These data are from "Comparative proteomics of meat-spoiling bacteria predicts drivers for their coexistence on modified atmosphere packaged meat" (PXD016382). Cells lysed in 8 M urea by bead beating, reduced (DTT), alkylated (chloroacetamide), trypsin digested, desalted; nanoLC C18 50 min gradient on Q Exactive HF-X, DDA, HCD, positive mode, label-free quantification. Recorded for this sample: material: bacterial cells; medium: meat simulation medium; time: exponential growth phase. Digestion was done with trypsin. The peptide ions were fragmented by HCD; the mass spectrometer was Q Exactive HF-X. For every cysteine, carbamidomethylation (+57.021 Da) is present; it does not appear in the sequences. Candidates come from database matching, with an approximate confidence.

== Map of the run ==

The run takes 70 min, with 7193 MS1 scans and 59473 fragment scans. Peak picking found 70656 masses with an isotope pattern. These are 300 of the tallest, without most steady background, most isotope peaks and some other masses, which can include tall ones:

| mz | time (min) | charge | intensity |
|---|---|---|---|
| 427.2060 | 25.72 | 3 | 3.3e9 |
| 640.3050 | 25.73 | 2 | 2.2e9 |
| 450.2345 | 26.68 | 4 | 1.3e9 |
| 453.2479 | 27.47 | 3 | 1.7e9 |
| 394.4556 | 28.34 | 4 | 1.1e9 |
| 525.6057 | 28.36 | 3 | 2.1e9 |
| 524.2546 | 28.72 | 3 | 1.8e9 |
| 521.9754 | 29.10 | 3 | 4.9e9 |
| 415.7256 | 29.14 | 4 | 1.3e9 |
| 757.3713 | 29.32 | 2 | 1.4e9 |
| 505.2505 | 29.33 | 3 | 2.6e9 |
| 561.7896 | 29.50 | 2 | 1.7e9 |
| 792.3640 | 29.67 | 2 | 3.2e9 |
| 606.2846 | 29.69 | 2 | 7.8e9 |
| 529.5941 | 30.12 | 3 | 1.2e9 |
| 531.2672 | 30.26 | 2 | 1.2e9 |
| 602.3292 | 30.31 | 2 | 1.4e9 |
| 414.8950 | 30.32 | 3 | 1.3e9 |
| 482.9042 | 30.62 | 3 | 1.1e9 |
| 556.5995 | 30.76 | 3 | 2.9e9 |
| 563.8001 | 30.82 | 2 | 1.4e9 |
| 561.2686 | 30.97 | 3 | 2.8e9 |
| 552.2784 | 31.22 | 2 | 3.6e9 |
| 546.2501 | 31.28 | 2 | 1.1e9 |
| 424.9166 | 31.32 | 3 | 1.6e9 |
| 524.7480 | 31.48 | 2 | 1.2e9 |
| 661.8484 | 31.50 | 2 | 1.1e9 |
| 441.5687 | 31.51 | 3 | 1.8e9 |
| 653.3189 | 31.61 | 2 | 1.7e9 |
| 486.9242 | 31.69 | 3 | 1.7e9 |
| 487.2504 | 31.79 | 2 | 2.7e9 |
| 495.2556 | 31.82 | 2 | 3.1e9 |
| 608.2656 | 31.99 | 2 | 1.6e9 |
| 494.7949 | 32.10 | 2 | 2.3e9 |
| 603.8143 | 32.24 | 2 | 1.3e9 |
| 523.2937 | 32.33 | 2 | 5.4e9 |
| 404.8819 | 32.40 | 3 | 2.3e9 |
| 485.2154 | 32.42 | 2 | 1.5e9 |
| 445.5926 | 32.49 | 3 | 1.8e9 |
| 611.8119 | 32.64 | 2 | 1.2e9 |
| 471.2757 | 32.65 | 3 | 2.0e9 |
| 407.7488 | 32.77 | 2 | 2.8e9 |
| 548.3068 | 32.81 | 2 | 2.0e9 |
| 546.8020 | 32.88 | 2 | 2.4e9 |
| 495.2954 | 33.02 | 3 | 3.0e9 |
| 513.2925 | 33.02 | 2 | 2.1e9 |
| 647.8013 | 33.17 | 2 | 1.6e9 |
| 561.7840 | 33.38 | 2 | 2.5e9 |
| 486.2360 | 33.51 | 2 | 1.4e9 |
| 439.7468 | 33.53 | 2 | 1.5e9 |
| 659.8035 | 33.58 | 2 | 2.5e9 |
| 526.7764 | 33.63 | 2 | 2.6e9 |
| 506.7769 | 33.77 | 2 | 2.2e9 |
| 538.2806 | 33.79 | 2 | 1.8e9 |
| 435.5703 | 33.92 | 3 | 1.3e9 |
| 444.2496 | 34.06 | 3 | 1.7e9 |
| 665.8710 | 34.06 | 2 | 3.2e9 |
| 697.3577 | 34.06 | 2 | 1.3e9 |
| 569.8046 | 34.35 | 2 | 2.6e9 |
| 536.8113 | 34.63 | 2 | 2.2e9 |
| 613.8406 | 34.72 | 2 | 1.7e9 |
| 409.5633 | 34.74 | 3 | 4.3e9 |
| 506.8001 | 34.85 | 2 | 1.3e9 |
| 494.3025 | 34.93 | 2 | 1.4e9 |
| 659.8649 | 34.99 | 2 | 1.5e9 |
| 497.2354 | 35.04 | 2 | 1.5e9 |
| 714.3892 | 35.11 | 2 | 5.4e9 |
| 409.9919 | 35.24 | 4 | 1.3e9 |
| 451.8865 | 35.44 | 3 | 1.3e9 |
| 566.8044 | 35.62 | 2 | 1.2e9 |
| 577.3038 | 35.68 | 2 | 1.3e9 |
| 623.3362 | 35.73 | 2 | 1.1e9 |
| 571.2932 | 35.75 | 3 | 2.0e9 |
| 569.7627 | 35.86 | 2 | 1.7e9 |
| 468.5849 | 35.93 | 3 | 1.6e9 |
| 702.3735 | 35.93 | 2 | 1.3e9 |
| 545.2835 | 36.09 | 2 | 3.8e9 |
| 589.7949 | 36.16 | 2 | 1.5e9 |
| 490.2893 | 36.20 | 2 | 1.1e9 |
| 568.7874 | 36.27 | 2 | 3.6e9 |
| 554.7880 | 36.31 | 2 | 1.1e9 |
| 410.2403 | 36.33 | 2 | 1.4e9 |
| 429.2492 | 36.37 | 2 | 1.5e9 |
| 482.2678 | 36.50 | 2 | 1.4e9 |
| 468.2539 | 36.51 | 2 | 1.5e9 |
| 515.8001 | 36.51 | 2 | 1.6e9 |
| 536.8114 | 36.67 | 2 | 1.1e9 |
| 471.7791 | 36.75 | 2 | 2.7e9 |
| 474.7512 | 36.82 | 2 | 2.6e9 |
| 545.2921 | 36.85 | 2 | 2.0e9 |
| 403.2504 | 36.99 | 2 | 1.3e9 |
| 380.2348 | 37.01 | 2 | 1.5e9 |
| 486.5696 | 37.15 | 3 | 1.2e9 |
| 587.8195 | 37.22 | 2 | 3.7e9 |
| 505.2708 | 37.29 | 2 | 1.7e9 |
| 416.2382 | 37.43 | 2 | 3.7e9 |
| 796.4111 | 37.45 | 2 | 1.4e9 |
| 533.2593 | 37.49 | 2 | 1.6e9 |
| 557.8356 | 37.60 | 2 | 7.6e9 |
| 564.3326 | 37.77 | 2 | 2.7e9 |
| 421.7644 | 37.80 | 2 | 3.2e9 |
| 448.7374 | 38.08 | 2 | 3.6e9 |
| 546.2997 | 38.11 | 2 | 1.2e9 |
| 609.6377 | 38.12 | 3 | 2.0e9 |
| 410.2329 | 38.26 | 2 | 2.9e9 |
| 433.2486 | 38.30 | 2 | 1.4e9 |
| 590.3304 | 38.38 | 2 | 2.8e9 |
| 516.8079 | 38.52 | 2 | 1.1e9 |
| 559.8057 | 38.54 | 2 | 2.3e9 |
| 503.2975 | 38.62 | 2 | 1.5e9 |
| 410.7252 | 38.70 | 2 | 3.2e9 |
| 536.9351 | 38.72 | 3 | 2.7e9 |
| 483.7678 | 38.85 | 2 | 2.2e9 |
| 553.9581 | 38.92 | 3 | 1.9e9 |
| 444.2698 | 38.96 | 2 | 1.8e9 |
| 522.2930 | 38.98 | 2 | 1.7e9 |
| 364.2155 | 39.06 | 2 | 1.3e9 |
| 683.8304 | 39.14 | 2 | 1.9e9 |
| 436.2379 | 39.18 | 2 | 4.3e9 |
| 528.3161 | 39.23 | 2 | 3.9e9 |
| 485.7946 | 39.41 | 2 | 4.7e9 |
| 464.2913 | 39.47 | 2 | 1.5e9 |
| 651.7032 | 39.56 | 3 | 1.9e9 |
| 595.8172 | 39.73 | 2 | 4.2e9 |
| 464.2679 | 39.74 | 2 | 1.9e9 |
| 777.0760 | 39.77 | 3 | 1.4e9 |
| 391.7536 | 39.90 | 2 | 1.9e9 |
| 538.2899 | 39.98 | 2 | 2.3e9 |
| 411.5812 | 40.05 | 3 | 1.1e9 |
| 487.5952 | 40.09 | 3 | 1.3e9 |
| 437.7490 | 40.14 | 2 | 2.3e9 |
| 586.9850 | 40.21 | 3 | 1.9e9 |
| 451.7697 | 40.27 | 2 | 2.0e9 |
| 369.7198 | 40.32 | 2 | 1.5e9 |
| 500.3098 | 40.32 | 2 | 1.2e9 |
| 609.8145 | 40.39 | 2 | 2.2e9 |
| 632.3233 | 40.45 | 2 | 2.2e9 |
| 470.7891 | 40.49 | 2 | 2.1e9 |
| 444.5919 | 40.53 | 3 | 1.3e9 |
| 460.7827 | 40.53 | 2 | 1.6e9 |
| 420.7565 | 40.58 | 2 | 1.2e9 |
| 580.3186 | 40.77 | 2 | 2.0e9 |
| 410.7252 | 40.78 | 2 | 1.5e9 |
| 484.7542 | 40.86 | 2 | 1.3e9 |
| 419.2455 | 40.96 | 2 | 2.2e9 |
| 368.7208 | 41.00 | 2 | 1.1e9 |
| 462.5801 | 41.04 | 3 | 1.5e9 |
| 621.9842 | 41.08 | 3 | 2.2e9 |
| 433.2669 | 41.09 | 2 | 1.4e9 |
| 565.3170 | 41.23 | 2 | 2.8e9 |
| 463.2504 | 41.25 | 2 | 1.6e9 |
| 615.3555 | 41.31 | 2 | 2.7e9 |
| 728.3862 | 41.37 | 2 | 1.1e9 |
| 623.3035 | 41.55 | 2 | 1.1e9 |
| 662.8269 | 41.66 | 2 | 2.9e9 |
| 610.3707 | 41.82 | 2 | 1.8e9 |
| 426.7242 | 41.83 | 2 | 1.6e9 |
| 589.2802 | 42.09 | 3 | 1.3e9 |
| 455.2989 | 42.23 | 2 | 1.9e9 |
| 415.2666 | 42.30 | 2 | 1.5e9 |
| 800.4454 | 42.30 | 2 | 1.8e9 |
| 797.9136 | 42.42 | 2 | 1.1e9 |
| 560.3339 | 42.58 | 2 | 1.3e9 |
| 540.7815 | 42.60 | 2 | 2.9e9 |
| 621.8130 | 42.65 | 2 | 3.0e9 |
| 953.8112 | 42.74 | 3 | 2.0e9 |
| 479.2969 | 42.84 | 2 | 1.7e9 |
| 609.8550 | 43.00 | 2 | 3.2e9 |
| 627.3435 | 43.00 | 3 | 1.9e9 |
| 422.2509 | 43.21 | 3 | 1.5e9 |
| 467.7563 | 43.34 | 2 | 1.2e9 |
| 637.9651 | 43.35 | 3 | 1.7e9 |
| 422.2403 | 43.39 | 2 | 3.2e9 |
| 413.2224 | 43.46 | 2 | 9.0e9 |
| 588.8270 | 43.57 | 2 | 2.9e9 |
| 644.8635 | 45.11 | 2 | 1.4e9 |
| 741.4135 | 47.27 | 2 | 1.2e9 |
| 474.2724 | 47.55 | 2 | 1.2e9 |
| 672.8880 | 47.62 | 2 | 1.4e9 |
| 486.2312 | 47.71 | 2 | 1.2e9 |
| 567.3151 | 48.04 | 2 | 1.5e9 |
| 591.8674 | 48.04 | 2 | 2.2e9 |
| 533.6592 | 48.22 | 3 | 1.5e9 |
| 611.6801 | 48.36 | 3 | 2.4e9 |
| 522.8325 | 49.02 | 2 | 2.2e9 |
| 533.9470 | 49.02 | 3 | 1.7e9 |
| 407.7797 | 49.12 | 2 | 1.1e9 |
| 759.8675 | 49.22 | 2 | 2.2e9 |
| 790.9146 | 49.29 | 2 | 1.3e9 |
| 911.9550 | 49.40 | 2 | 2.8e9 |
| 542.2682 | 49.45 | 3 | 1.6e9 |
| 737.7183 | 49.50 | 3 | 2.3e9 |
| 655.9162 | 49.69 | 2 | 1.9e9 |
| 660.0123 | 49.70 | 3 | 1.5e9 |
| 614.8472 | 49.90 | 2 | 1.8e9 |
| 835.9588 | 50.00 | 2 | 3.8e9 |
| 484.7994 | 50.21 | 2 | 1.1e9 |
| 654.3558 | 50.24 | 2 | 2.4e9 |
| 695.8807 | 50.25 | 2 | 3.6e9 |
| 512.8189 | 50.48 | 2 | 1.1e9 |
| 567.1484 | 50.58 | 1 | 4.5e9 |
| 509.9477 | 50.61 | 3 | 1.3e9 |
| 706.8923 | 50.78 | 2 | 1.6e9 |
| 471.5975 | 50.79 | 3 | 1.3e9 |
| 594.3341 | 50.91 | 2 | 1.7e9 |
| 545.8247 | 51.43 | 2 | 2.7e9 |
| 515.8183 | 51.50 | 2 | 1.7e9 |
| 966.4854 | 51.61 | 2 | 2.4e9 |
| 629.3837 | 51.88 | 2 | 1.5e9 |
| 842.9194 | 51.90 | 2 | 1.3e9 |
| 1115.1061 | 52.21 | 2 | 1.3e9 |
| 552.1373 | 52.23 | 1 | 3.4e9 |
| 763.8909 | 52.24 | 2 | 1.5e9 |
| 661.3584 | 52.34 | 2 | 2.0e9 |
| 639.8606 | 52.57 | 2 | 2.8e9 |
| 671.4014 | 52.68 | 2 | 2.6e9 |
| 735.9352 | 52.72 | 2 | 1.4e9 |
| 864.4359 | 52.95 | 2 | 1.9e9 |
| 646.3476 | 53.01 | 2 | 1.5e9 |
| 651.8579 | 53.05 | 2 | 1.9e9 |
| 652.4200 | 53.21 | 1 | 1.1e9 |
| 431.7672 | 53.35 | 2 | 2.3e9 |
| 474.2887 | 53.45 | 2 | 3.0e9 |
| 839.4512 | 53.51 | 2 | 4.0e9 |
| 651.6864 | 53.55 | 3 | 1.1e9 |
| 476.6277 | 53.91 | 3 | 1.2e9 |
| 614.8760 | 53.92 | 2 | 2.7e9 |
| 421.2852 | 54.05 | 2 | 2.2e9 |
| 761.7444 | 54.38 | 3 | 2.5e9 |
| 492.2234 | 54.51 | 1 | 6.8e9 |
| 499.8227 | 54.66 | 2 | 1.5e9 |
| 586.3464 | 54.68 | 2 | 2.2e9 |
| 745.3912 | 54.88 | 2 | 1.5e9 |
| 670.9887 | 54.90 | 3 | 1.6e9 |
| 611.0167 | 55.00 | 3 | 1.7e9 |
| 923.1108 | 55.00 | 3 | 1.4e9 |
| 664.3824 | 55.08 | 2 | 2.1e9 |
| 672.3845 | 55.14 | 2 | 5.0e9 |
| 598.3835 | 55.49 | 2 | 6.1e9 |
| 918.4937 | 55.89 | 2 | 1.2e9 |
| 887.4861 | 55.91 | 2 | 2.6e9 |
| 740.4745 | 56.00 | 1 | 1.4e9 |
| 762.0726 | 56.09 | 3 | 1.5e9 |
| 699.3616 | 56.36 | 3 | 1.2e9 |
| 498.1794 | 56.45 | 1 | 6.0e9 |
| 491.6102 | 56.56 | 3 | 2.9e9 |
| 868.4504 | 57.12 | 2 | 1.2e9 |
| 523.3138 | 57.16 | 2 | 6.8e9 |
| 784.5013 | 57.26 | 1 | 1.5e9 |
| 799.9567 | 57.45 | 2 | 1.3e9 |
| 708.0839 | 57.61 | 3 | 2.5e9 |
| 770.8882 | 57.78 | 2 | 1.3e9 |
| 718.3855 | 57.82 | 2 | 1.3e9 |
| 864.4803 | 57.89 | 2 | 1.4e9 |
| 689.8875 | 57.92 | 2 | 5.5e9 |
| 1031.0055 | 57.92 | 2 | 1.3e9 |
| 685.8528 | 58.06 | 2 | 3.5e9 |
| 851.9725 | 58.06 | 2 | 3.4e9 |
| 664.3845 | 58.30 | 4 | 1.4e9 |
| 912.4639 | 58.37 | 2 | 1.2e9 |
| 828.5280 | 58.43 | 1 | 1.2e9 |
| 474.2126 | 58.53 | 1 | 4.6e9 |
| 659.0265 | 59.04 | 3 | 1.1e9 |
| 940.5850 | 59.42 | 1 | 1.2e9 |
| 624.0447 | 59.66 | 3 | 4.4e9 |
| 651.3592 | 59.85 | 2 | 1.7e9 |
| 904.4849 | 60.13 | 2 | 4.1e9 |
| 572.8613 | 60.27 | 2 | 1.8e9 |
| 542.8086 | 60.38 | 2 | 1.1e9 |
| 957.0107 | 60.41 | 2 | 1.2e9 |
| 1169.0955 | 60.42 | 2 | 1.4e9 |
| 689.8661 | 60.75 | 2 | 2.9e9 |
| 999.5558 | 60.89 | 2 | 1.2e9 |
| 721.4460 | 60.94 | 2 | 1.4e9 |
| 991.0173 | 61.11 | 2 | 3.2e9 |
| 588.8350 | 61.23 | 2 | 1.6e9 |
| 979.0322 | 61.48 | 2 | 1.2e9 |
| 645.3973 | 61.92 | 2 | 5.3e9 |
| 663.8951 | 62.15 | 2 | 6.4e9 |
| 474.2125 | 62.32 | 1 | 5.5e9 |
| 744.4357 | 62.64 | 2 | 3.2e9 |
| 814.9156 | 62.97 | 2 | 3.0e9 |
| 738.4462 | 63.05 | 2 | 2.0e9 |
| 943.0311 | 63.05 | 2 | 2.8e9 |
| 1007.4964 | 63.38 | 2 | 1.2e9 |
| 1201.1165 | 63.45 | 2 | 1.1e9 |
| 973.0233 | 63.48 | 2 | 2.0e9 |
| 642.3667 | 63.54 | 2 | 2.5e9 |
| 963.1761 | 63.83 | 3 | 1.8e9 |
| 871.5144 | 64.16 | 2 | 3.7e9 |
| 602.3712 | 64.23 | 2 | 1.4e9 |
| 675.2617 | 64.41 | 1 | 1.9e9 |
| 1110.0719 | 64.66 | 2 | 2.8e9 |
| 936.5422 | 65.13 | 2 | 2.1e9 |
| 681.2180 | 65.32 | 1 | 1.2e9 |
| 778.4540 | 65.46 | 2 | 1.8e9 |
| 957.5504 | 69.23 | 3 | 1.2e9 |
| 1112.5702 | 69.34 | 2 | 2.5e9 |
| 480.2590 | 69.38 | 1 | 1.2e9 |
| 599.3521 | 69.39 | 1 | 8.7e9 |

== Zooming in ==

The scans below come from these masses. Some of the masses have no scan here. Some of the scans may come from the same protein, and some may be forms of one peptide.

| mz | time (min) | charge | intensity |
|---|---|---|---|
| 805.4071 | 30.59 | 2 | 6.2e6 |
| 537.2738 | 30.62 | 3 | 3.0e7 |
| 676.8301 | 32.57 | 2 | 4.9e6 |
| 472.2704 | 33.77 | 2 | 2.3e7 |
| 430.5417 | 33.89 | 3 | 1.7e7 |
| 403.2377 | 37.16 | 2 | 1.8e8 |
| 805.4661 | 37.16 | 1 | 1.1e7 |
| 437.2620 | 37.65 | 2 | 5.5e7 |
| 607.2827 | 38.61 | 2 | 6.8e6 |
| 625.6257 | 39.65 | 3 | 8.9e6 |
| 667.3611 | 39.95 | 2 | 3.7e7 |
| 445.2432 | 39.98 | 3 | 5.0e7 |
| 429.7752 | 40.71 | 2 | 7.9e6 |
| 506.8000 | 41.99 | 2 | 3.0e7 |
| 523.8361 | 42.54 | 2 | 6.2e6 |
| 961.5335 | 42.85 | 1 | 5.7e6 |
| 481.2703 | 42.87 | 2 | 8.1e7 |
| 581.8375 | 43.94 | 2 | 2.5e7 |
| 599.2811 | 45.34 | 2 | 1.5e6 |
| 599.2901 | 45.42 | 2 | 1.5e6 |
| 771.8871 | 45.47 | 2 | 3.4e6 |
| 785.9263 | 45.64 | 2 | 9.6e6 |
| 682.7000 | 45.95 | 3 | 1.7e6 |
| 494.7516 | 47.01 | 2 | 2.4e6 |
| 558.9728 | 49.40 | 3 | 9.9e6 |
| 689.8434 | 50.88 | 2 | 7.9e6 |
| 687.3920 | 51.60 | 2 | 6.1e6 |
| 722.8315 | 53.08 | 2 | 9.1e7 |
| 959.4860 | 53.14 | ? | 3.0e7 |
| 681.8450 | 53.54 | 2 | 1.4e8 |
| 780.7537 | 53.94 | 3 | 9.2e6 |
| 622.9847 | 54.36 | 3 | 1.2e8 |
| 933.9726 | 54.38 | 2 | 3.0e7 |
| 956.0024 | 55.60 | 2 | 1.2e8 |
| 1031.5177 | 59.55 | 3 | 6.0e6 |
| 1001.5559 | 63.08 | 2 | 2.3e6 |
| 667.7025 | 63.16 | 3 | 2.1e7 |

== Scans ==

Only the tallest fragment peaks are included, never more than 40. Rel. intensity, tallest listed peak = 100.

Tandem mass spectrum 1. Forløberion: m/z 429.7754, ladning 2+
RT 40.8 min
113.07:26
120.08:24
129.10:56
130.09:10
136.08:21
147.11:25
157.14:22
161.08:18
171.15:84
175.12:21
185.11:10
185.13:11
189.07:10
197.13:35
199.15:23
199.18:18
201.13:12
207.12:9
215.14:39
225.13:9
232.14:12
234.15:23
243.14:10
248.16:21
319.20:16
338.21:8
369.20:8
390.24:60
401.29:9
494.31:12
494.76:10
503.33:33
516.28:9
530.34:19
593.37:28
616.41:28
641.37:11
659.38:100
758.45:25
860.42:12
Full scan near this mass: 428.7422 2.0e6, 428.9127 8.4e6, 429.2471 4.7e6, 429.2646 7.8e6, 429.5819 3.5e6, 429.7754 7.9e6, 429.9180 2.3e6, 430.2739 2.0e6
Ion assignments:
147.11: y1
248.16: y2
319.20: y3
390.24: y4
503.33: y5
616.41: y6
243.14: b2
129.10: y1-18
130.09: y1-17
225.13: b2-18
338.21: b3-18
593.37: b6-18
215.14: a2
Best candidate: ELLIAATK
Conf.: near certain, 98%
From: Oxidoreductase (CKN69_03335, A0A7Z8G695)

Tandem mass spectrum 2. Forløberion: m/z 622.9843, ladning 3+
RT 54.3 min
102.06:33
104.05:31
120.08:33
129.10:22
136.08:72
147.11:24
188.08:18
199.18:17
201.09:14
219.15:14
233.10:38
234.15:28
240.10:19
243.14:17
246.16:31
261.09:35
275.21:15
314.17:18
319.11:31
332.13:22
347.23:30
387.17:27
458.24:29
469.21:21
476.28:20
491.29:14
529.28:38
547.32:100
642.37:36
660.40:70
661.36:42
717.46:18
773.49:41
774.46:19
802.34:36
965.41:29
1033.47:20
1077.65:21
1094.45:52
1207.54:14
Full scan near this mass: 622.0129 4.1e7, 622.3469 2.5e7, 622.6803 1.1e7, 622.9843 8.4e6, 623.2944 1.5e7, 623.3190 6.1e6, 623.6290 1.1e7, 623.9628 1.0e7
Ion assignments:
147.11: y1
234.15: y2
347.23: y3
476.28: y4
547.32: y5
660.40: y6
773.49: y7
802.34: b7
965.41: b8
1094.45: b9
1207.54: b10
129.10: y1-18
201.09: internal AE
243.14: internal EL
314.17: internal LAE
102.06: immonium E
120.08: immonium F
136.08: immonium Y
Best candidate: ATTHFEDYELLAELSK
Conf.: near certain, 99%
From: Pyridoxal 5'-phosphate synthase subunit PdxS (pdxS, A0A7Z8G566)

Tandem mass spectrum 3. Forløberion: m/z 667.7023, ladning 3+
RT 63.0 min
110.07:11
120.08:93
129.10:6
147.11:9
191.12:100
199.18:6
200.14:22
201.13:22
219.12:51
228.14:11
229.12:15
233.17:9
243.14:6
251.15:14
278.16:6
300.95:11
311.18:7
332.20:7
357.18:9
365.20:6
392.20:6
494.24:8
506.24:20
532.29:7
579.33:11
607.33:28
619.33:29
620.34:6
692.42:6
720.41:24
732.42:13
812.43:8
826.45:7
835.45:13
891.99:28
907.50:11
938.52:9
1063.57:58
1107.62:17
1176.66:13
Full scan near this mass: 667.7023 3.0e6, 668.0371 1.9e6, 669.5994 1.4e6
Ion assignments:
147.11: y1
278.16: y2
392.20: y3
506.24: y4
619.33: y5
732.42: y6
1063.57: y9
532.29: y9^2
1176.66: y10
835.45: y14^2
891.99: y15^2
219.12: b2
332.20: b3
938.52: b8
129.10: y1-18
826.45: y14-18^2
191.12: a2
200.14: internal NL-28
228.14: internal NL
243.14: internal LE
251.15: internal LH
357.18: internal LEN
365.20: internal NLH
494.24: internal ENLH
110.07: immonium H
120.08: immonium F
Best candidate: AFLENLHLPSFIINNMK
Conf.: near certain, 99%
From: Phosphatidylglycerol--prolipoprotein diacylglyceryl transferase (lgt, A0A5F0MHL6)

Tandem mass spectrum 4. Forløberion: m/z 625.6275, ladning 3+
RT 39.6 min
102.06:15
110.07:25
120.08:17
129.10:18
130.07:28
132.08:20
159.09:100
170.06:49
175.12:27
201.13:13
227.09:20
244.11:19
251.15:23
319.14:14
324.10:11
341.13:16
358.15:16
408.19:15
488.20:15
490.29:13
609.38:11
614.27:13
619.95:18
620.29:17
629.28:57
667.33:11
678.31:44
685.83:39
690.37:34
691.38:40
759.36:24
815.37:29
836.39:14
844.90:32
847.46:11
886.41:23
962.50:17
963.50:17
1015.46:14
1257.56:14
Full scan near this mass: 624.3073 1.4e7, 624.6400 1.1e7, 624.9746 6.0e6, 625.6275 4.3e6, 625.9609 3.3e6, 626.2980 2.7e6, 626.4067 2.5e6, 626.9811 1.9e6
Ion assignments:
175.12: y1
678.31: y6
815.37: y7
408.19: y7^2
886.41: y8
1015.46: y9
1257.56: y11
629.28: y11^2
685.83: y12^2
759.36: y13^2
844.90: y15^2
244.11: b2
358.15: b3
836.39: y15-17^2
341.13: b3-17
488.20: b4-17
619.95: precursor-17^3
319.14: internal GNF
102.06: immonium E
110.07: immonium H
120.08: immonium F
159.09: immonium W
Best candidate: WGNFINQEAHGEETSR
Conf.: near certain, 99%
From: Phosphatidylglycerol--prolipoprotein diacylglyceryl transferase (lgt, A0A5F0MHL6)

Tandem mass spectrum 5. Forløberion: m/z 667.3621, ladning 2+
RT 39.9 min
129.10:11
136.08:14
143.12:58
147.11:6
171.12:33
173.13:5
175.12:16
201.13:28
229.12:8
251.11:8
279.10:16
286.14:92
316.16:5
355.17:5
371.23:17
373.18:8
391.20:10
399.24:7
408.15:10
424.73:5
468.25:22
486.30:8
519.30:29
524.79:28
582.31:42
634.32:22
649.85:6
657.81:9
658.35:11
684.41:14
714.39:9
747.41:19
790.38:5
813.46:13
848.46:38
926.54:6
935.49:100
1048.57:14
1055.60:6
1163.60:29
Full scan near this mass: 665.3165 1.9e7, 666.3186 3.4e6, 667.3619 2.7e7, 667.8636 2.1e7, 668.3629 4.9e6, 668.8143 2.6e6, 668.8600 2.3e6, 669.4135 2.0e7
Ion assignments:
175.12: y1
391.20: y3
519.30: y4
634.32: y5
747.41: y6
848.46: y7
424.73: y7^2
935.49: y8
468.25: y8^2
1048.57: y9
524.79: y9^2
1163.60: y10
582.31: y10^2
171.12: b2
286.14: b3
143.12: a2
658.35: precursor-18^2
173.13: internal IS-28
201.13: internal IS
229.12: internal ID
316.16: internal DIS
Best candidate: GIDISTLDKSER
Conf.: near certain, 99%
From: Pyridoxal 5'-phosphate synthase subunit PdxS (pdxS, A0A7Z8G566)
Probable second peptide in the scan: YDELVNNPEIK, 2+, precursor 667.35. Ions: y1 147.11, b2 279.10, b3 408.15, y4 486.30, y6 714.39, y7 813.46, y8 926.54

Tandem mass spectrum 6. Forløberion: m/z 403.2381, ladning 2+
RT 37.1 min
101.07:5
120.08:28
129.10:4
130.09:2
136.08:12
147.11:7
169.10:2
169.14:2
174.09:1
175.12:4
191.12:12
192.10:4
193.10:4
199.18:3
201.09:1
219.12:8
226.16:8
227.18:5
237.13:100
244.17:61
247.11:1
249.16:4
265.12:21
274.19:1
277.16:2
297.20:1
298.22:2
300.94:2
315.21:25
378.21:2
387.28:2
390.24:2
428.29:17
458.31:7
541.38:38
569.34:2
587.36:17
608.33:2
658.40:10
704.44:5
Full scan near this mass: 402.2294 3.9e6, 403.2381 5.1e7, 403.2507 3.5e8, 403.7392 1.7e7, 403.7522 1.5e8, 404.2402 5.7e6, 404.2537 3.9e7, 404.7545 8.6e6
Ion assignments:
175.12: y1
274.19: y2
387.28: y3
458.31: y4
587.36: y5
658.40: y6
219.12: b2
569.34: y5-18
191.12: a2
120.08: immonium F
Best candidate: FAEAIVR
Conf.: near certain, 99%
From: Pyridoxal 5'-phosphate synthase subunit PdxS (pdxS, A0A7Z8G566)
Probable second peptide in the scan: TYIIAPK, 2+, precursor 403.25. Ions: y1 147.11, y2 244.17, b2 265.12, y3 315.21, b3 378.21, y4 428.29, y5 541.38, y6 704.44

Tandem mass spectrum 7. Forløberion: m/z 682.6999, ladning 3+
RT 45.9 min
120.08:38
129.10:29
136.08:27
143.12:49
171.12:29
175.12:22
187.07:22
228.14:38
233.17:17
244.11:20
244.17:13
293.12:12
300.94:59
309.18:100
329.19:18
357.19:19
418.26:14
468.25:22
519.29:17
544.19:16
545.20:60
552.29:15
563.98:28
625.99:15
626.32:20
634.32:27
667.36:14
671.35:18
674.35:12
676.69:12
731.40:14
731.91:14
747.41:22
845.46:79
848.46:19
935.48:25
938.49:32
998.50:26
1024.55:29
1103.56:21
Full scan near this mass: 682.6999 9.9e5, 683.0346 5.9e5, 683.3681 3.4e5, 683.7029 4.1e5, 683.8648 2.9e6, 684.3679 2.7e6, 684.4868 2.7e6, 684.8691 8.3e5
Relative to scan 5, this peptide measures about 712.37 Da heavier. Shared peaks include that scan's b2, y1, y4, y5, y6, y7, y8 and y8^2. Shifted by that mass, divided by the ion's charge: that scan's b3 to 998.50 (b10 here), y10^2 to 938.49 (y17^2 here).
Ion assignments:
175.12: y1
519.29: y4
634.32: y5
747.41: y6
848.46: y7
935.48: y8
468.25: y8^2
667.36: y12^2
731.40: y13^2
845.46: y15^2
938.49: y17^2
625.99: y17^3
171.12: b2
228.14: b3
357.19: b7^2
998.50: b10
143.12: a2
676.69: precursor-18^3
187.07: internal GE
626.32: y17^3 M+1
731.91: y13^2 M+1
Best candidate: GLGEPMKGIDISTLDKSER
Conf.: near certain, 99%
From: Pyridoxal 5'-phosphate synthase subunit PdxS (pdxS, A0A7Z8G566)

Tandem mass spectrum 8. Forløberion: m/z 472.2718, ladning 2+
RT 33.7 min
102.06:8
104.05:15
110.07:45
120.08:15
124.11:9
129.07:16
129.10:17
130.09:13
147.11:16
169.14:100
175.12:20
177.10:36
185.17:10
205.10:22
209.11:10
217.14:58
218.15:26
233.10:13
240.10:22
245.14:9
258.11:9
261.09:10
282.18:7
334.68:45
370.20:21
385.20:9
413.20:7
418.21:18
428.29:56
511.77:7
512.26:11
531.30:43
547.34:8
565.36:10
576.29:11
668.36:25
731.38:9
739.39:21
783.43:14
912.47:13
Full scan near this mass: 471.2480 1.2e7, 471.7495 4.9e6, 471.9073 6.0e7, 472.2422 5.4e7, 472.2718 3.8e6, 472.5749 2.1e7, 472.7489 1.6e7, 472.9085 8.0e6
Ion assignments:
175.12: y1
418.21: y3
731.38: y6
185.17: a2
Best candidate: IVELADQR
Conf.: very likely, 90%
From: Organic hydroperoxide resistance protein (CKN69_10695, A0A2R8A0K5)

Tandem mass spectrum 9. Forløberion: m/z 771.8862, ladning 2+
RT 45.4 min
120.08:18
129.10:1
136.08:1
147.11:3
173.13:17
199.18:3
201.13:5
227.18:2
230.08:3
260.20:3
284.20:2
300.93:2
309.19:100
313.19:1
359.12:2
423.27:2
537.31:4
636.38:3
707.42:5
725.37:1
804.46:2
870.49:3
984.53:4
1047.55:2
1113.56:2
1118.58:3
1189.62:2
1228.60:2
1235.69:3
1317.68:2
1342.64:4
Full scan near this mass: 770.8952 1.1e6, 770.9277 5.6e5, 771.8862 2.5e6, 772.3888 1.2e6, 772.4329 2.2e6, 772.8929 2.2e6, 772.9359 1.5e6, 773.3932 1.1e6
Ion assignments:
147.11: y1
260.20: y2
423.27: y3
537.31: y4
636.38: y5
707.42: y6
870.49: y7
984.53: y8
1113.56: y9
1228.60: y10
1342.64: y11
201.13: b2
129.10: y1-18
173.13: a2
359.12: internal NDE
136.08: immonium Y
Best candidate: SINDENYAVNYLK
Conf.: near certain, 99%
From: Branched-chain amino acid ABC transporter (CKN69_04710, A0A2R8A3S2)
Probable second peptide in the scan: ILGAAADQGASLSEIK, 2+, precursor 772.43. Ions: b2 227.18, b3 284.20, y8 804.46, y10 1047.55, y11 1118.58, y12 1189.62, y14 1317.68

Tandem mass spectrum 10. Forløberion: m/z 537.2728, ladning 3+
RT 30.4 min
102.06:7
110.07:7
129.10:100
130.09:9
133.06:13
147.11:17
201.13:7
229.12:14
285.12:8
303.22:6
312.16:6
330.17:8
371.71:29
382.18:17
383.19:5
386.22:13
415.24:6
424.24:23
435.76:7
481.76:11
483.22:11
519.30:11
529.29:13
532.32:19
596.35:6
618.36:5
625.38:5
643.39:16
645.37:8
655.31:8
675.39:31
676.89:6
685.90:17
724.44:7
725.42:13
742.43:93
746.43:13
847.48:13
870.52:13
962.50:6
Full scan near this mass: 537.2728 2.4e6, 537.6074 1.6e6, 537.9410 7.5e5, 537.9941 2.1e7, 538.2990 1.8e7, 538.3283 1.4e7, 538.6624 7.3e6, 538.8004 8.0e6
Ion assignments:
285.12: y2
382.18: y3
483.22: y4
655.31: y6
386.22: b3
596.35: b5
102.06: immonium E
110.07: immonium H
Best candidate: TRQPLETEATTPHE
Conf.: very likely, 90%
From: Branched-chain amino acid ABC transporter (CKN69_04710, A0A2R8A3S2)

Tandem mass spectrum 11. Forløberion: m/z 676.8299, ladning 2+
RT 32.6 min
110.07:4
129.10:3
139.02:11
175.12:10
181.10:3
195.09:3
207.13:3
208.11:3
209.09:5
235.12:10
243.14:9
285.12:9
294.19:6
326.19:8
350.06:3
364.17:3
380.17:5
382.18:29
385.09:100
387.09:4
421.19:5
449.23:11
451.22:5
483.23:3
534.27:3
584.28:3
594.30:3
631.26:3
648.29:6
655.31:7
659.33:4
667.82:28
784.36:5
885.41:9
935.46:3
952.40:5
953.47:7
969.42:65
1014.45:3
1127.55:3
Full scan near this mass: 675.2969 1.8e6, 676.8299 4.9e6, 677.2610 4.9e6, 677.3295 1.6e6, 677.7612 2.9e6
Against scan 10, this peptide measures about 257.15 Da lighter. Shared peaks include that scan's y2, y3, y4 and y6.
Ion assignments:
285.12: y2
382.18: y3
483.23: y4
584.28: y5
655.31: y6
784.36: y7
885.41: y8
1014.45: y9
364.17: y3-18
208.11: b2-18
209.09: b2-17
953.47: b9-18
594.30: b11-18^2
667.82: precursor-18^2
110.07: immonium H
Best candidate: QPLETEATTPHE
Conf.: near certain, 99%
From: Branched-chain amino acid ABC transporter (CKN69_04710, A0A2R8A3S2)

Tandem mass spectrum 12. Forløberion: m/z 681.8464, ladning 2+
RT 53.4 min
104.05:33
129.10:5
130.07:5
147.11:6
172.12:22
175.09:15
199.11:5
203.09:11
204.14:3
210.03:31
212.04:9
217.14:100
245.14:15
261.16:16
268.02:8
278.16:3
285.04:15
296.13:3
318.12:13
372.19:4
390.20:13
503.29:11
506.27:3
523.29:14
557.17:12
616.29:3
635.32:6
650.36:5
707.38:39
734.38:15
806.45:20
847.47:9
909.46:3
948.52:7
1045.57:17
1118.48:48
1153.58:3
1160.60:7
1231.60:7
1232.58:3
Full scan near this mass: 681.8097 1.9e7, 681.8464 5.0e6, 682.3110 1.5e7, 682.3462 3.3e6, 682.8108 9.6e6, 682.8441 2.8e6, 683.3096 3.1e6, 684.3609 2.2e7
Ion assignments:
147.11: y1
278.16: y2
506.27: y4
635.32: y5
734.38: y6
847.47: y7
948.52: y8
1045.57: y9
523.29: y9^2
1160.60: y10
203.09: b2
318.12: b3
129.10: y1-18
175.09: a2
104.05: immonium M
Best candidate: MADPTIVEEVMK
Conf.: near certain, 99%
From: Pyridoxal 5'-phosphate synthase subunit PdxS (pdxS, A0A7Z8G566)

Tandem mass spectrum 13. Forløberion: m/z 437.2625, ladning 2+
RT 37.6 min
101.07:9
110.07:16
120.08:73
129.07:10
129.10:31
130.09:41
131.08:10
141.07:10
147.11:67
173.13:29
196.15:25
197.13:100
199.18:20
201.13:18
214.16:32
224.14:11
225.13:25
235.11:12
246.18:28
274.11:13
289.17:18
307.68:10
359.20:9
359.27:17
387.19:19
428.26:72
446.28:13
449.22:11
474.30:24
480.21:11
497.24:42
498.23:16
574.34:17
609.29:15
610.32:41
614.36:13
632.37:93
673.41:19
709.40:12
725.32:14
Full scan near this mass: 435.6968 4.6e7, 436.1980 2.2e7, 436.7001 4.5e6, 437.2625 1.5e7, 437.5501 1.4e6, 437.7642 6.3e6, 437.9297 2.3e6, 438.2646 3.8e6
Ion assignments:
147.11: y1
246.18: y2
359.27: y3
474.30: y4
632.37: y6
129.10: y1-18
130.09: y1-17
614.36: y6-18
307.68: y6-18^2
224.14: b2-18
225.13: b2-17
497.24: b5-18
498.23: b5-17
610.32: b6-18
709.40: b7-18
101.07: a1
214.16: a2
428.26: precursor-18^2
274.11: internal GTD
387.19: internal LGTD
Best candidate: QLGTDLVK
Conf.: near certain, 99%
From: Pyridoxal 5'-phosphate synthase subunit PdxS (pdxS, A0A7Z8G566)

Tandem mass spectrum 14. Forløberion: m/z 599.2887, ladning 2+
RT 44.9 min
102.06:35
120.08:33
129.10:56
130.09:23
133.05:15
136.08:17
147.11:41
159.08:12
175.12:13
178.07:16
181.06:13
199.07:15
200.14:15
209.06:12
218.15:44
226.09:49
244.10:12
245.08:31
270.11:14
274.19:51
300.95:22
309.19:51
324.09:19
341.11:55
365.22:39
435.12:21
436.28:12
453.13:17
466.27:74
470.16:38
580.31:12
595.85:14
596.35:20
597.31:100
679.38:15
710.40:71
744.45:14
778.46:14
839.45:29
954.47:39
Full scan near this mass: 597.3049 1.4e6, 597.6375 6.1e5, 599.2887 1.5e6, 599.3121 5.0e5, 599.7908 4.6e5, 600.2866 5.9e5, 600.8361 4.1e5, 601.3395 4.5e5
Ion assignments:
147.11: y1
218.15: y2
365.22: y3
466.27: y4
597.31: y5
710.40: y6
839.45: y7
954.47: y8
244.10: b2
129.10: y1-18
130.09: y1-17
200.14: y2-18
226.09: b2-18
341.11: b3-18
470.16: b4-18
102.06: a1
245.08: internal DE
120.08: immonium F
Best candidate: ENDELMTFAK
Conf.: near certain, 99%
From: Pyridoxal 5'-phosphate synthase subunit PdxS (pdxS, A0A7Z8G566)

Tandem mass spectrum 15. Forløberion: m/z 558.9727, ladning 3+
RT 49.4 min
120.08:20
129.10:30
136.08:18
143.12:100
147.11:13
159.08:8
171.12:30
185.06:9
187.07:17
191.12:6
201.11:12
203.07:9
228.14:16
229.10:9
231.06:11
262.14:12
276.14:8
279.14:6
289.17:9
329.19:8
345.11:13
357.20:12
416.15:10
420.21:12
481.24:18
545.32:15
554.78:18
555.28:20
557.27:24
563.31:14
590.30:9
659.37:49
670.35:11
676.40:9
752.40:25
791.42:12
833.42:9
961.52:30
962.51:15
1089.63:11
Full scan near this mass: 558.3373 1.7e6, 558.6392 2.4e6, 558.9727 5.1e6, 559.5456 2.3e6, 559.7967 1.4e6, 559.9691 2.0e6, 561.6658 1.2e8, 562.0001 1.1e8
Ion assignments:
147.11: y1
262.14: y2
563.31: y5
676.40: y6
791.42: y7
1089.63: y10
545.32: y10^2
659.37: y12^2
752.40: y14^2
171.12: b2
228.14: b3
129.10: y1-18
143.12: a2
159.08: internal GE-28
187.07: internal GE
201.11: internal PM-28
229.10: internal PM
357.20: internal PMK
Best candidate: GLGEPMKGIDISTLDK via the M+1 peak
Conf.: near certain, 99%
From: Pyridoxal 5'-phosphate synthase subunit PdxS (pdxS, A0A7Z8G566)

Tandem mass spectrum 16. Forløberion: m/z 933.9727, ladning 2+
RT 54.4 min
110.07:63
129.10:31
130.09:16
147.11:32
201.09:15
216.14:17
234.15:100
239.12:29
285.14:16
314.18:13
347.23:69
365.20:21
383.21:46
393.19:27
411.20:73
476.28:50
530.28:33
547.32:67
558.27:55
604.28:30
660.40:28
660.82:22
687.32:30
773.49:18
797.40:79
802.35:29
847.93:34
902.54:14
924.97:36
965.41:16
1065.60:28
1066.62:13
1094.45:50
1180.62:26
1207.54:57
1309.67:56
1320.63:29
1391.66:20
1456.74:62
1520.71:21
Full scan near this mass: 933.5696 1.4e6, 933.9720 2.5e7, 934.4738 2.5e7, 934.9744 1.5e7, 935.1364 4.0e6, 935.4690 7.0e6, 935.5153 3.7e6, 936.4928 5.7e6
Same neutral mass as scan 2, in a different charge state and at about the same time. Recurring here: that scan's b10, y1, y2, y3, y4, y5, y6 and y7.
Ion assignments:
147.11: y1
234.15: y2
347.23: y3
476.28: y4
547.32: y5
660.40: y6
773.49: y7
902.54: y8
1065.60: y9
1180.62: y10
1309.67: y11
1456.74: y12
797.40: y13^2
847.93: y14^2
411.20: b4
558.27: b5
687.32: b6
802.35: b7
965.41: b8
1094.45: b9
1207.54: b10
604.28: b10^2
1320.63: b11
660.82: b11^2
1391.66: b12
1520.71: b13
129.10: y1-18
130.09: y1-17
216.14: y2-18
393.19: b4-18
383.21: a4
530.28: a5
924.97: precursor-18^2
201.09: internal AE
239.12: internal TH
285.14: internal HF
314.18: internal LAE
110.07: immonium H
Best candidate: ATTHFEDYELLAELSK
Conf.: near certain, 99%
From: Pyridoxal 5'-phosphate synthase subunit PdxS (pdxS, A0A7Z8G566)

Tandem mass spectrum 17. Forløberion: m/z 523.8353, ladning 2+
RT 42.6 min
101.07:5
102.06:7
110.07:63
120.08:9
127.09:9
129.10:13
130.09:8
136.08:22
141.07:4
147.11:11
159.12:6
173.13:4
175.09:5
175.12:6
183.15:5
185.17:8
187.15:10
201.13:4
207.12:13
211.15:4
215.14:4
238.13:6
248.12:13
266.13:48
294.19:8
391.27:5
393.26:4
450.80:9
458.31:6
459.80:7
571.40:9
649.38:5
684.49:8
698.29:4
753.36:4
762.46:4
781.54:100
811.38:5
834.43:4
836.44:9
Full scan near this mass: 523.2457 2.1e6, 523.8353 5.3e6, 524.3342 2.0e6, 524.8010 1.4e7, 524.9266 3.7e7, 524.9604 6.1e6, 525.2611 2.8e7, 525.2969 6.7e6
Ion assignments:
175.12: y1
458.31: y4
571.40: y5
684.49: y6
781.54: y7
391.27: y7^2
459.80: y8^2
266.13: b3
248.12: b3-18
101.07: a2
238.13: a3
183.15: internal PL-28
211.15: internal PL
110.07: immonium H
Best candidate: AGHPLLLIGR
Conf.: near certain, 99%
From: Oxidoreductase (CKN69_03335, A0A7Z8G695)

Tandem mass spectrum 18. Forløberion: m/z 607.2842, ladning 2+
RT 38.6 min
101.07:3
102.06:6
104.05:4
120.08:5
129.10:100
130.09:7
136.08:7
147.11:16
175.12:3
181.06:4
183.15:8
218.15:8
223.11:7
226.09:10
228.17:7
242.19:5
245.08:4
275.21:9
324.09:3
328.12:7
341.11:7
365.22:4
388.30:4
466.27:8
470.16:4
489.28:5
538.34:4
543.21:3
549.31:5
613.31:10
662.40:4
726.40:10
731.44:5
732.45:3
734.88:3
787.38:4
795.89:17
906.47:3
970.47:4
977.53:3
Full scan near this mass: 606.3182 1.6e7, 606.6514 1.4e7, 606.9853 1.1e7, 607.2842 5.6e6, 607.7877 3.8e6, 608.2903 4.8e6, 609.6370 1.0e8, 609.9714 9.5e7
Against scan 14, the neutral mass is about 15.99 Da heavier. Shared peaks include that scan's y1, y2, y3 and y4. Shifted by that mass: scan 14's y5 to 613.31, y6 to 726.40, y8 to 970.47.
Ion assignments:
147.11: y1
218.15: y2
365.22: y3
466.27: y4
613.31: y5
726.40: y6
970.47: y8
129.10: y1-18
130.09: y1-17
549.31: y5-64
662.40: y6-64
906.47: y8-64
226.09: b2-18
341.11: b3-18
470.16: b4-18
102.06: a1
104.05: immonium M
120.08: immonium F
Best candidate: ENDELM(ox)TFAK
Conf.: near certain, 98%
From: Pyridoxal 5'-phosphate synthase subunit PdxS (pdxS, A0A7Z8G566)

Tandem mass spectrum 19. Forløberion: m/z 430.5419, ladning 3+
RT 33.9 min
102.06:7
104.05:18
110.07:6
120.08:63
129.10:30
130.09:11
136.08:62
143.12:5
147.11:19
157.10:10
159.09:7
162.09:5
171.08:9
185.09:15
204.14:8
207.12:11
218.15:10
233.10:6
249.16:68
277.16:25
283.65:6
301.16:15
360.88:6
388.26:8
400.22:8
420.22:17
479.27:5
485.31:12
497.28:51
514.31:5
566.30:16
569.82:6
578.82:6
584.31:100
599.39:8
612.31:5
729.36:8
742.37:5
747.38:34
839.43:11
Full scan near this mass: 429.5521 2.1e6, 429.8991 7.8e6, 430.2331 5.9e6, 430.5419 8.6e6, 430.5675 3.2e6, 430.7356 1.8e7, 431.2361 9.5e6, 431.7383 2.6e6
Ion assignments:
147.11: y1
742.37: y6
839.43: y7
420.22: y7^2
130.09: y1-17
207.12: a2
110.07: immonium H
120.08: immonium F
159.09: immonium W
Best candidate: FSTDPSWNAHK
Conf.: very likely, 90%
From: Branched-chain amino acid ABC transporter (CKN69_04710, A0A2R8A3S2)

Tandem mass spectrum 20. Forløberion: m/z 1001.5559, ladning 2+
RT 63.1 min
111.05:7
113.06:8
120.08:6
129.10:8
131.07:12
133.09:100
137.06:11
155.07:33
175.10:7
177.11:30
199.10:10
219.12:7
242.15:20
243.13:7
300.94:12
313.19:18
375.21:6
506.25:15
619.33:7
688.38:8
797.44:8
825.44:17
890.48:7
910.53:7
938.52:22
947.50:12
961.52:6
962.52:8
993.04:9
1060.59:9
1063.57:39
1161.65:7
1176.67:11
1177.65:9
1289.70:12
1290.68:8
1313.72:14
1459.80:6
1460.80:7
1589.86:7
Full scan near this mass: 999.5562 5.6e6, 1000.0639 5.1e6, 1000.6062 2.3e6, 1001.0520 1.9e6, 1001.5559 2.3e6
Ion assignments:
506.25: y4
619.33: y5
1063.57: y9
1176.67: y10
1313.72: y11
219.12: b2
688.38: b6
825.44: b7
938.52: b8
129.10: y1-18
797.44: a7
910.53: a8
120.08: immonium F
Best candidate: AFLENLHLPSFIINNMK via the M+1 peak
Conf.: very likely, 90%
From: Phosphatidylglycerol--prolipoprotein diacylglyceryl transferase (lgt, A0A5F0MHL6)

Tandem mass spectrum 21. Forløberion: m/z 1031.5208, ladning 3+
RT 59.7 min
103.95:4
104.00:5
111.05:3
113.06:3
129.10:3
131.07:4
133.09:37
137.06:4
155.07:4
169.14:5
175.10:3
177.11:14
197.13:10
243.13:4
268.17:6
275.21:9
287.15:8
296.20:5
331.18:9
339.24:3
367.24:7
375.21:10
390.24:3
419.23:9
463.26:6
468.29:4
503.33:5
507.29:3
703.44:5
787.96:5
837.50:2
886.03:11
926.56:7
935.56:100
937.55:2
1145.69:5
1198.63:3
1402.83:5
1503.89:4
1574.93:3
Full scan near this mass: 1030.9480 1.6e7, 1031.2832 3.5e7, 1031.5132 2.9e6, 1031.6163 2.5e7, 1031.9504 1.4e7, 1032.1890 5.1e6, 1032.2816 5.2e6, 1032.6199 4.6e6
Ion assignments:
1198.63: y10
Best candidate: ILEAM(ox)GVDYIDESEVLTPADEEFHLLK
Conf.: toss-up, 60%
From: Pyridoxal 5'-phosphate synthase subunit PdxS (pdxS, A0A7Z8G566), if the peptide is right

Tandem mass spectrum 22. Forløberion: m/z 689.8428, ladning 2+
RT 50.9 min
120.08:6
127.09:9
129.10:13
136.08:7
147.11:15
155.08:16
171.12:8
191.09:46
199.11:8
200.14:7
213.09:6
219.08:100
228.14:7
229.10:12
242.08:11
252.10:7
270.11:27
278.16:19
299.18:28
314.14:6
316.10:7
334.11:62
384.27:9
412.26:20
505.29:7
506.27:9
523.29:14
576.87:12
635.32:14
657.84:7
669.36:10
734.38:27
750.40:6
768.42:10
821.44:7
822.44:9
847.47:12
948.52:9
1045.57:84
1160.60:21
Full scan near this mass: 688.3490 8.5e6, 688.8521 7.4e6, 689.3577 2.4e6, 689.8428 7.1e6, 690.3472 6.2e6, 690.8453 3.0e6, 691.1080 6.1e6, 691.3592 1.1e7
Compared with scan 12, the neutral mass is about 15.99 Da heavier. Recurring here: scan 12's y4, y5, y6, y7, y8, y9, y9^2 and y10. Moved by the same mass: that scan's b2 to 219.08, b3 to 334.11.
Ion assignments:
147.11: y1
278.16: y2
506.27: y4
635.32: y5
734.38: y6
847.47: y7
948.52: y8
1045.57: y9
523.29: y9^2
1160.60: y10
219.08: b2
334.11: b3
129.10: y1-18
155.08: b2-64
270.11: b3-64
316.10: b3-18
191.09: a2
657.84: precursor-64^2
171.12: internal PT-28
199.11: internal PT
213.09: internal DP
314.14: internal DPT
669.36: internal PTIVEE
Best candidate: M(ox)ADPTIVEEVMK
Conf.: near certain, 99%
From: Pyridoxal 5'-phosphate synthase subunit PdxS (pdxS, A0A7Z8G566)

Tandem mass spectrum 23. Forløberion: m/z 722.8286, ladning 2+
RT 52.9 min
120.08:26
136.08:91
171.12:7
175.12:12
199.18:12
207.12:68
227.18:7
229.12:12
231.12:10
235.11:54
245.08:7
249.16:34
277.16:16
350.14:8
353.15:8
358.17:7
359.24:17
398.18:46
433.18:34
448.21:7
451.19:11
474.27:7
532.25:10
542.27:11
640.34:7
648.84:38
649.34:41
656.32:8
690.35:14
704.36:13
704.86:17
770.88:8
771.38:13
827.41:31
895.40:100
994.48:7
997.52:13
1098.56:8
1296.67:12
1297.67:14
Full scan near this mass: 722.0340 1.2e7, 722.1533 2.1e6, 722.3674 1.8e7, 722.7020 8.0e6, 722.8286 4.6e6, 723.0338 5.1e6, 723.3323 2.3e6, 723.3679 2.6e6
Ion assignments:
175.12: y1
895.40: y7
448.21: y7^2
994.48: y8
350.14: b3
451.19: b4
433.18: b4-18
532.25: b5-18
120.08: immonium F
Best candidate: SDFTVPFVCGCR
Conf.: very likely, 90%
From: Pyridoxal 5'-phosphate synthase subunit PdxS (pdxS, A0A7Z8G566)
Probable second peptide in the scan: SFYILDEPTTGLHTDDIAR, 3+, precursor 722.03. Ions: b2 235.11, y3 359.24, b3 398.18, y4 474.27, y6 690.35, y7 827.41, y9 997.52, y10 1098.56, y12 1296.67

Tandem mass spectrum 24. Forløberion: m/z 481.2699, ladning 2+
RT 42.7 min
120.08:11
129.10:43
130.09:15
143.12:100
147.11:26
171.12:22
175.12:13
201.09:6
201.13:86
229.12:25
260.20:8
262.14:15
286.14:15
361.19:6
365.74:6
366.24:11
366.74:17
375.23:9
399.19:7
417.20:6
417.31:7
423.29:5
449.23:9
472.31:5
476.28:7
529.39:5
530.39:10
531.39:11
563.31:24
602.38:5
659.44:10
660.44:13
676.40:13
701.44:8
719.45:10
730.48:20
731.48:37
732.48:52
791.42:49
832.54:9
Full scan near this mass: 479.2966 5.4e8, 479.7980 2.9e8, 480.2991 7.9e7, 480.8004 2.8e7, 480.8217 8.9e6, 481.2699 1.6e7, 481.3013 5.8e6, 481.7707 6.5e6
Compared with scan 5, this peptide measures about 372.18 Da lighter. Shared peaks include that scan's b2 and b3. Shifted by that mass: that scan's y4 to 147.11 (y1 here), y5 to 262.14 (y2 here), y6 to 375.23 (y3 here), y7 to 476.28 (y4 here), y8 to 563.31 (y5 here).
Ion assignments:
147.11: y1
262.14: y2
375.23: y3
476.28: y4
563.31: y5
676.40: y6
791.42: y7
171.12: b2
286.14: b3
129.10: y1-18
130.09: y1-17
143.12: a2
417.20: internal DIST
Best candidate: GIDISTLDK
Conf.: near certain, 99%
From: Pyridoxal 5'-phosphate synthase subunit PdxS (pdxS, A0A7Z8G566)
Probable second peptide in the scan: KLNVFVIK, 2+, precursor 480.82. Ions: y2 260.20, b5 602.38, b6 701.44, y6 719.45, y7 832.54

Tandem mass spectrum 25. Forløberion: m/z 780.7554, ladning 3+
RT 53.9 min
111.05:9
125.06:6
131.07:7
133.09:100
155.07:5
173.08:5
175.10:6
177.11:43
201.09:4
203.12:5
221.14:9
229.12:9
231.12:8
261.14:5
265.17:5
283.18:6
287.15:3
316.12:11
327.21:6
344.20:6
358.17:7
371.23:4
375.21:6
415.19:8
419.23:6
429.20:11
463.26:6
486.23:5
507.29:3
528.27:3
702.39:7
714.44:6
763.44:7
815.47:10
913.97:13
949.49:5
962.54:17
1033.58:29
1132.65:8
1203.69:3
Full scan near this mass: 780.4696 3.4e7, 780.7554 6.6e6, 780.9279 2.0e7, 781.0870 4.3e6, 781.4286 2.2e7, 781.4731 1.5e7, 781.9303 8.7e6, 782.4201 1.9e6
Ion assignments:
913.97: y18^2
949.49: y19^2
231.12: b2
344.20: b3
203.12: a2
Best candidate: VMLVAPGAAETELLGHTTSDSIK
Conf.: toss-up, 60%
From: Oxidoreductase (CKN69_03335, A0A7Z8G695), if the peptide is right

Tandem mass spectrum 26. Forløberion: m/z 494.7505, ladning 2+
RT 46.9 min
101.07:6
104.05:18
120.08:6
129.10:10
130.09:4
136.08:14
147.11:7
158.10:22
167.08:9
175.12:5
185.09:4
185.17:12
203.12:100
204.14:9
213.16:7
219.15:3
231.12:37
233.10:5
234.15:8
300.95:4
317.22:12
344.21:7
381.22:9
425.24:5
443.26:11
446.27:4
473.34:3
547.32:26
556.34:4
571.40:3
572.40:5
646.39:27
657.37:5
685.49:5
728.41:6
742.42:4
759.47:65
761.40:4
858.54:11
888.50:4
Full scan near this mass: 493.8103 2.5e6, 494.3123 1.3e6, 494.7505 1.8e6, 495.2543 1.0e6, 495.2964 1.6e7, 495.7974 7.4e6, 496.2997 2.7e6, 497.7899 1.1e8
Ion assignments:
147.11: y1
234.15: y2
381.22: y3
657.37: y5
728.41: y6
129.10: y1-18
130.09: y1-17
233.10: a2
104.05: immonium M
120.08: immonium F
136.08: immonium Y
Best candidate: EMAYLFSK
Conf.: very likely, 90%
From: Oxidoreductase (CKN69_03335, A0A7Z8G695)

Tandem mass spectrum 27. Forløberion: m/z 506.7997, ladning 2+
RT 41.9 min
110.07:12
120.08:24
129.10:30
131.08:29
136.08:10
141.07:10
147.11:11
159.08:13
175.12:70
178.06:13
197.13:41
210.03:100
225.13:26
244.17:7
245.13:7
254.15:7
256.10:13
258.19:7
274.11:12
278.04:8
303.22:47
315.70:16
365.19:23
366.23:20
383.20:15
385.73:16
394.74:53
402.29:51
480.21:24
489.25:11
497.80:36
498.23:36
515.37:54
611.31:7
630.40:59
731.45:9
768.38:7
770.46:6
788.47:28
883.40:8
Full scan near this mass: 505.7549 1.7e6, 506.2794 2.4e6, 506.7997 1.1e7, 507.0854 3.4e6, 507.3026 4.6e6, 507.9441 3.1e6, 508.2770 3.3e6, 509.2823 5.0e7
Ion assignments:
175.12: y1
303.22: y2
402.29: y3
515.37: y4
258.19: y4^2
630.40: y5
315.70: y5^2
731.45: y6
366.23: y6^2
788.47: y7
394.74: y7^2
225.13: b2
383.20: b4
498.23: b5
611.31: b6
770.46: y7-18
385.73: y7-18^2
365.19: b4-18
480.21: b5-18
197.13: a2
254.15: a3
497.80: precursor-18^2
131.08: internal GT-28
141.07: internal GT-18
159.08: internal GT
256.10: internal GTD-18
274.11: internal GTD
Best candidate: (pyro)-QLGTDLVKR
Conf.: near certain, 99%
From: Pyridoxal 5'-phosphate synthase subunit PdxS (pdxS, A0A7Z8G566)

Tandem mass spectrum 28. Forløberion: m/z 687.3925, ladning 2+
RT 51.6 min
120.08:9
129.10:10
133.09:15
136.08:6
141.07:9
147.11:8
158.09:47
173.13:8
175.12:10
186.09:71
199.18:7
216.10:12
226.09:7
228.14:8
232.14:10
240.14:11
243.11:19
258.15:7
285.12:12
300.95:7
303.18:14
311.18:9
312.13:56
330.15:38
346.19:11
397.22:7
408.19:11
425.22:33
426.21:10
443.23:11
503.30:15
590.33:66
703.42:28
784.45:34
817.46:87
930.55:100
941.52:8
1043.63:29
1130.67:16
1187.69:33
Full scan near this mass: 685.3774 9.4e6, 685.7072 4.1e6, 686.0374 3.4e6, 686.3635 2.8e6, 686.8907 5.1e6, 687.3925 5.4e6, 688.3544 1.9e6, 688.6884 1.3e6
Ion assignments:
175.12: y1
232.14: y2
303.18: y3
503.30: y5
590.33: y6
703.42: y7
817.46: y8
930.55: y9
1043.63: y10
1130.67: y11
1187.69: y12
186.09: b2
243.11: b3
330.15: b4
443.23: b5
226.09: b3-17
312.13: b4-18
425.22: b5-18
158.09: a2
216.10: internal AGS
228.14: internal IN
240.14: internal GSI-18
258.15: internal GSI
Best candidate: NAGSIINISSIAGR via the M+1 peak
Conf.: near certain, 99%
From: Oxidoreductase (CKN69_03335, A0A7Z8G695)

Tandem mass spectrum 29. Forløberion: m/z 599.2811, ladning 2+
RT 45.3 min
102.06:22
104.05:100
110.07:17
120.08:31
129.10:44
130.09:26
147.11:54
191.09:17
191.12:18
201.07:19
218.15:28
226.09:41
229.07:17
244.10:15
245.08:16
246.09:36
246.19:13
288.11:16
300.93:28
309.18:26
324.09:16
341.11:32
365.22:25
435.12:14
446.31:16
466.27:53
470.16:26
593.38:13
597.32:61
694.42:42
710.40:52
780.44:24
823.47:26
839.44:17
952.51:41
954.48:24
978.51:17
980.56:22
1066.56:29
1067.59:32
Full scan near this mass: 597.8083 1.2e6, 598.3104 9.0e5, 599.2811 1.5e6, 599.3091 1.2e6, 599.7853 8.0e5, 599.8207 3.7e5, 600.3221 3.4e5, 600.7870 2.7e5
The same precursor as scan 14 and at about the same time. The peaks in common include that scan's y1, y2, y3, y4, y5, y6, y7 and y8.
Ion assignments:
147.11: y1
218.15: y2
365.22: y3
466.27: y4
597.32: y5
710.40: y6
839.44: y7
954.48: y8
244.10: b2
129.10: y1-18
130.09: y1-17
226.09: b2-18
341.11: b3-18
470.16: b4-18
102.06: a1
245.08: internal DE
104.05: immonium M
120.08: immonium F
Best candidate: ENDELMTFAK
Conf.: near certain, 98%
From: Pyridoxal 5'-phosphate synthase subunit PdxS (pdxS, A0A7Z8G566)

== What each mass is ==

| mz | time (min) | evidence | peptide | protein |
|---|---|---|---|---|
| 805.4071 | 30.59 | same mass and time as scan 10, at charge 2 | TRQPLETEATTPHE | Branched-chain amino acid ABC transporter (A0A2R8A3S2) |
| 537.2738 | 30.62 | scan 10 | TRQPLETEATTPHE | Branched-chain amino acid ABC transporter (A0A2R8A3S2) |
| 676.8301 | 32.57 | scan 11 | QPLETEATTPHE | Branched-chain amino acid ABC transporter (A0A2R8A3S2) |
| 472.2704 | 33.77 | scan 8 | IVELADQR | Organic hydroperoxide resistance protein (A0A2R8A0K5) |
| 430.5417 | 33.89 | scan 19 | FSTDPSWNAHK | Branched-chain amino acid ABC transporter (A0A2R8A3S2) |
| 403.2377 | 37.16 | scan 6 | FAEAIVR | pdxS |
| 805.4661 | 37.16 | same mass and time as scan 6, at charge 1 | FAEAIVR | pdxS |
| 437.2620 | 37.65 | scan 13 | QLGTDLVK | pdxS |
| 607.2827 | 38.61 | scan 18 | ENDELM(ox)TFAK | pdxS |
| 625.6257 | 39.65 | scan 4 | WGNFINQEAHGEETSR | lgt |
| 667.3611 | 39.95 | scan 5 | GIDISTLDKSER | pdxS |
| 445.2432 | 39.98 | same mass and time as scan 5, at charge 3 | GIDISTLDKSER | pdxS |
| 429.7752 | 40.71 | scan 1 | ELLIAATK | Oxidoreductase (A0A7Z8G695) |
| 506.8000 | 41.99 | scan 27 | (pyro)-QLGTDLVKR | pdxS |
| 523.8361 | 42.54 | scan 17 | AGHPLLLIGR | Oxidoreductase (A0A7Z8G695) |
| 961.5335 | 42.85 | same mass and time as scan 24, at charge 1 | GIDISTLDK | pdxS |
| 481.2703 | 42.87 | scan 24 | GIDISTLDK | pdxS |
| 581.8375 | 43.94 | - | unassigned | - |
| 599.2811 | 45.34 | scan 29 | ENDELMTFAK | pdxS |
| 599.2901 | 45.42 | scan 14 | ENDELMTFAK | pdxS |
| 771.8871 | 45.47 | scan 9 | SINDENYAVNYLK | Branched-chain amino acid ABC transporter (A0A2R8A3S2) |
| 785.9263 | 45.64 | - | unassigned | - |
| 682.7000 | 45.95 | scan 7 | GLGEPMKGIDISTLDKSER | pdxS |
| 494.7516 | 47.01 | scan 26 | EMAYLFSK | Oxidoreductase (A0A7Z8G695) |
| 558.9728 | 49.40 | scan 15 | GLGEPMKGIDISTLDK via the M+1 peak | pdxS |
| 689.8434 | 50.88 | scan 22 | M(ox)ADPTIVEEVMK | pdxS |
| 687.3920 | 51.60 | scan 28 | NAGSIINISSIAGR via the M+1 peak | Oxidoreductase (A0A7Z8G695) |
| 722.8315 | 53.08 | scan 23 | SDFTVPFVCGCR | pdxS |
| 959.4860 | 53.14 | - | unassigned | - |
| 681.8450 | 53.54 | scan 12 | MADPTIVEEVMK | pdxS |
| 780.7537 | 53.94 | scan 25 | VMLVAPGAAETELLGHTTSDSIK (uncertain) | Oxidoreductase (A0A7Z8G695), if the peptide is right |
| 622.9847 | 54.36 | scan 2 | ATTHFEDYELLAELSK | pdxS |
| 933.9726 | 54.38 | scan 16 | ATTHFEDYELLAELSK | pdxS |
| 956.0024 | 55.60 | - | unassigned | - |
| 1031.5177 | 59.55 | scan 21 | ILEAM(ox)GVDYIDESEVLTPADEEFHLLK (uncertain) | pdxS, if the peptide is right |
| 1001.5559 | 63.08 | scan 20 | AFLENLHLPSFIINNMK via the M+1 peak | lgt |
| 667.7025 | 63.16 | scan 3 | AFLENLHLPSFIINNMK | lgt |

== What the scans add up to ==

- Scans 1, 17, 26 and 28: 4 peptides of Oxidoreductase (CKN69_03335, A0A7Z8G695). These scans cover residues 17-34, 123-136 and 230-237 of its 240 residues. Scan 25 may belong here too.
- Scans 2, 5, 6, 7, 12, 13, 14, 15, 16, 18, 22, 23, 24, 27 and 29: 11 peptides of Pyridoxal 5'-phosphate synthase subunit PdxS (pdxS, A0A7Z8G566). These scans cover residues 4-12, 62-73, 120-131, 179-188 and 248-289 of its 295 residues. Scan 21 may belong here too.
- Scans 3, 4 and 20: 2 peptides of Phosphatidylglycerol--prolipoprotein diacylglyceryl transferase (lgt, A0A5F0MHL6). These scans cover residues 138-170 of its 276 residues.
- Scans 9, 10, 11 and 19: 4 peptides of Branched-chain amino acid ABC transporter (CKN69_04710, A0A2R8A3S2). These scans cover residues 109-132 and 243-256 of its 256 residues.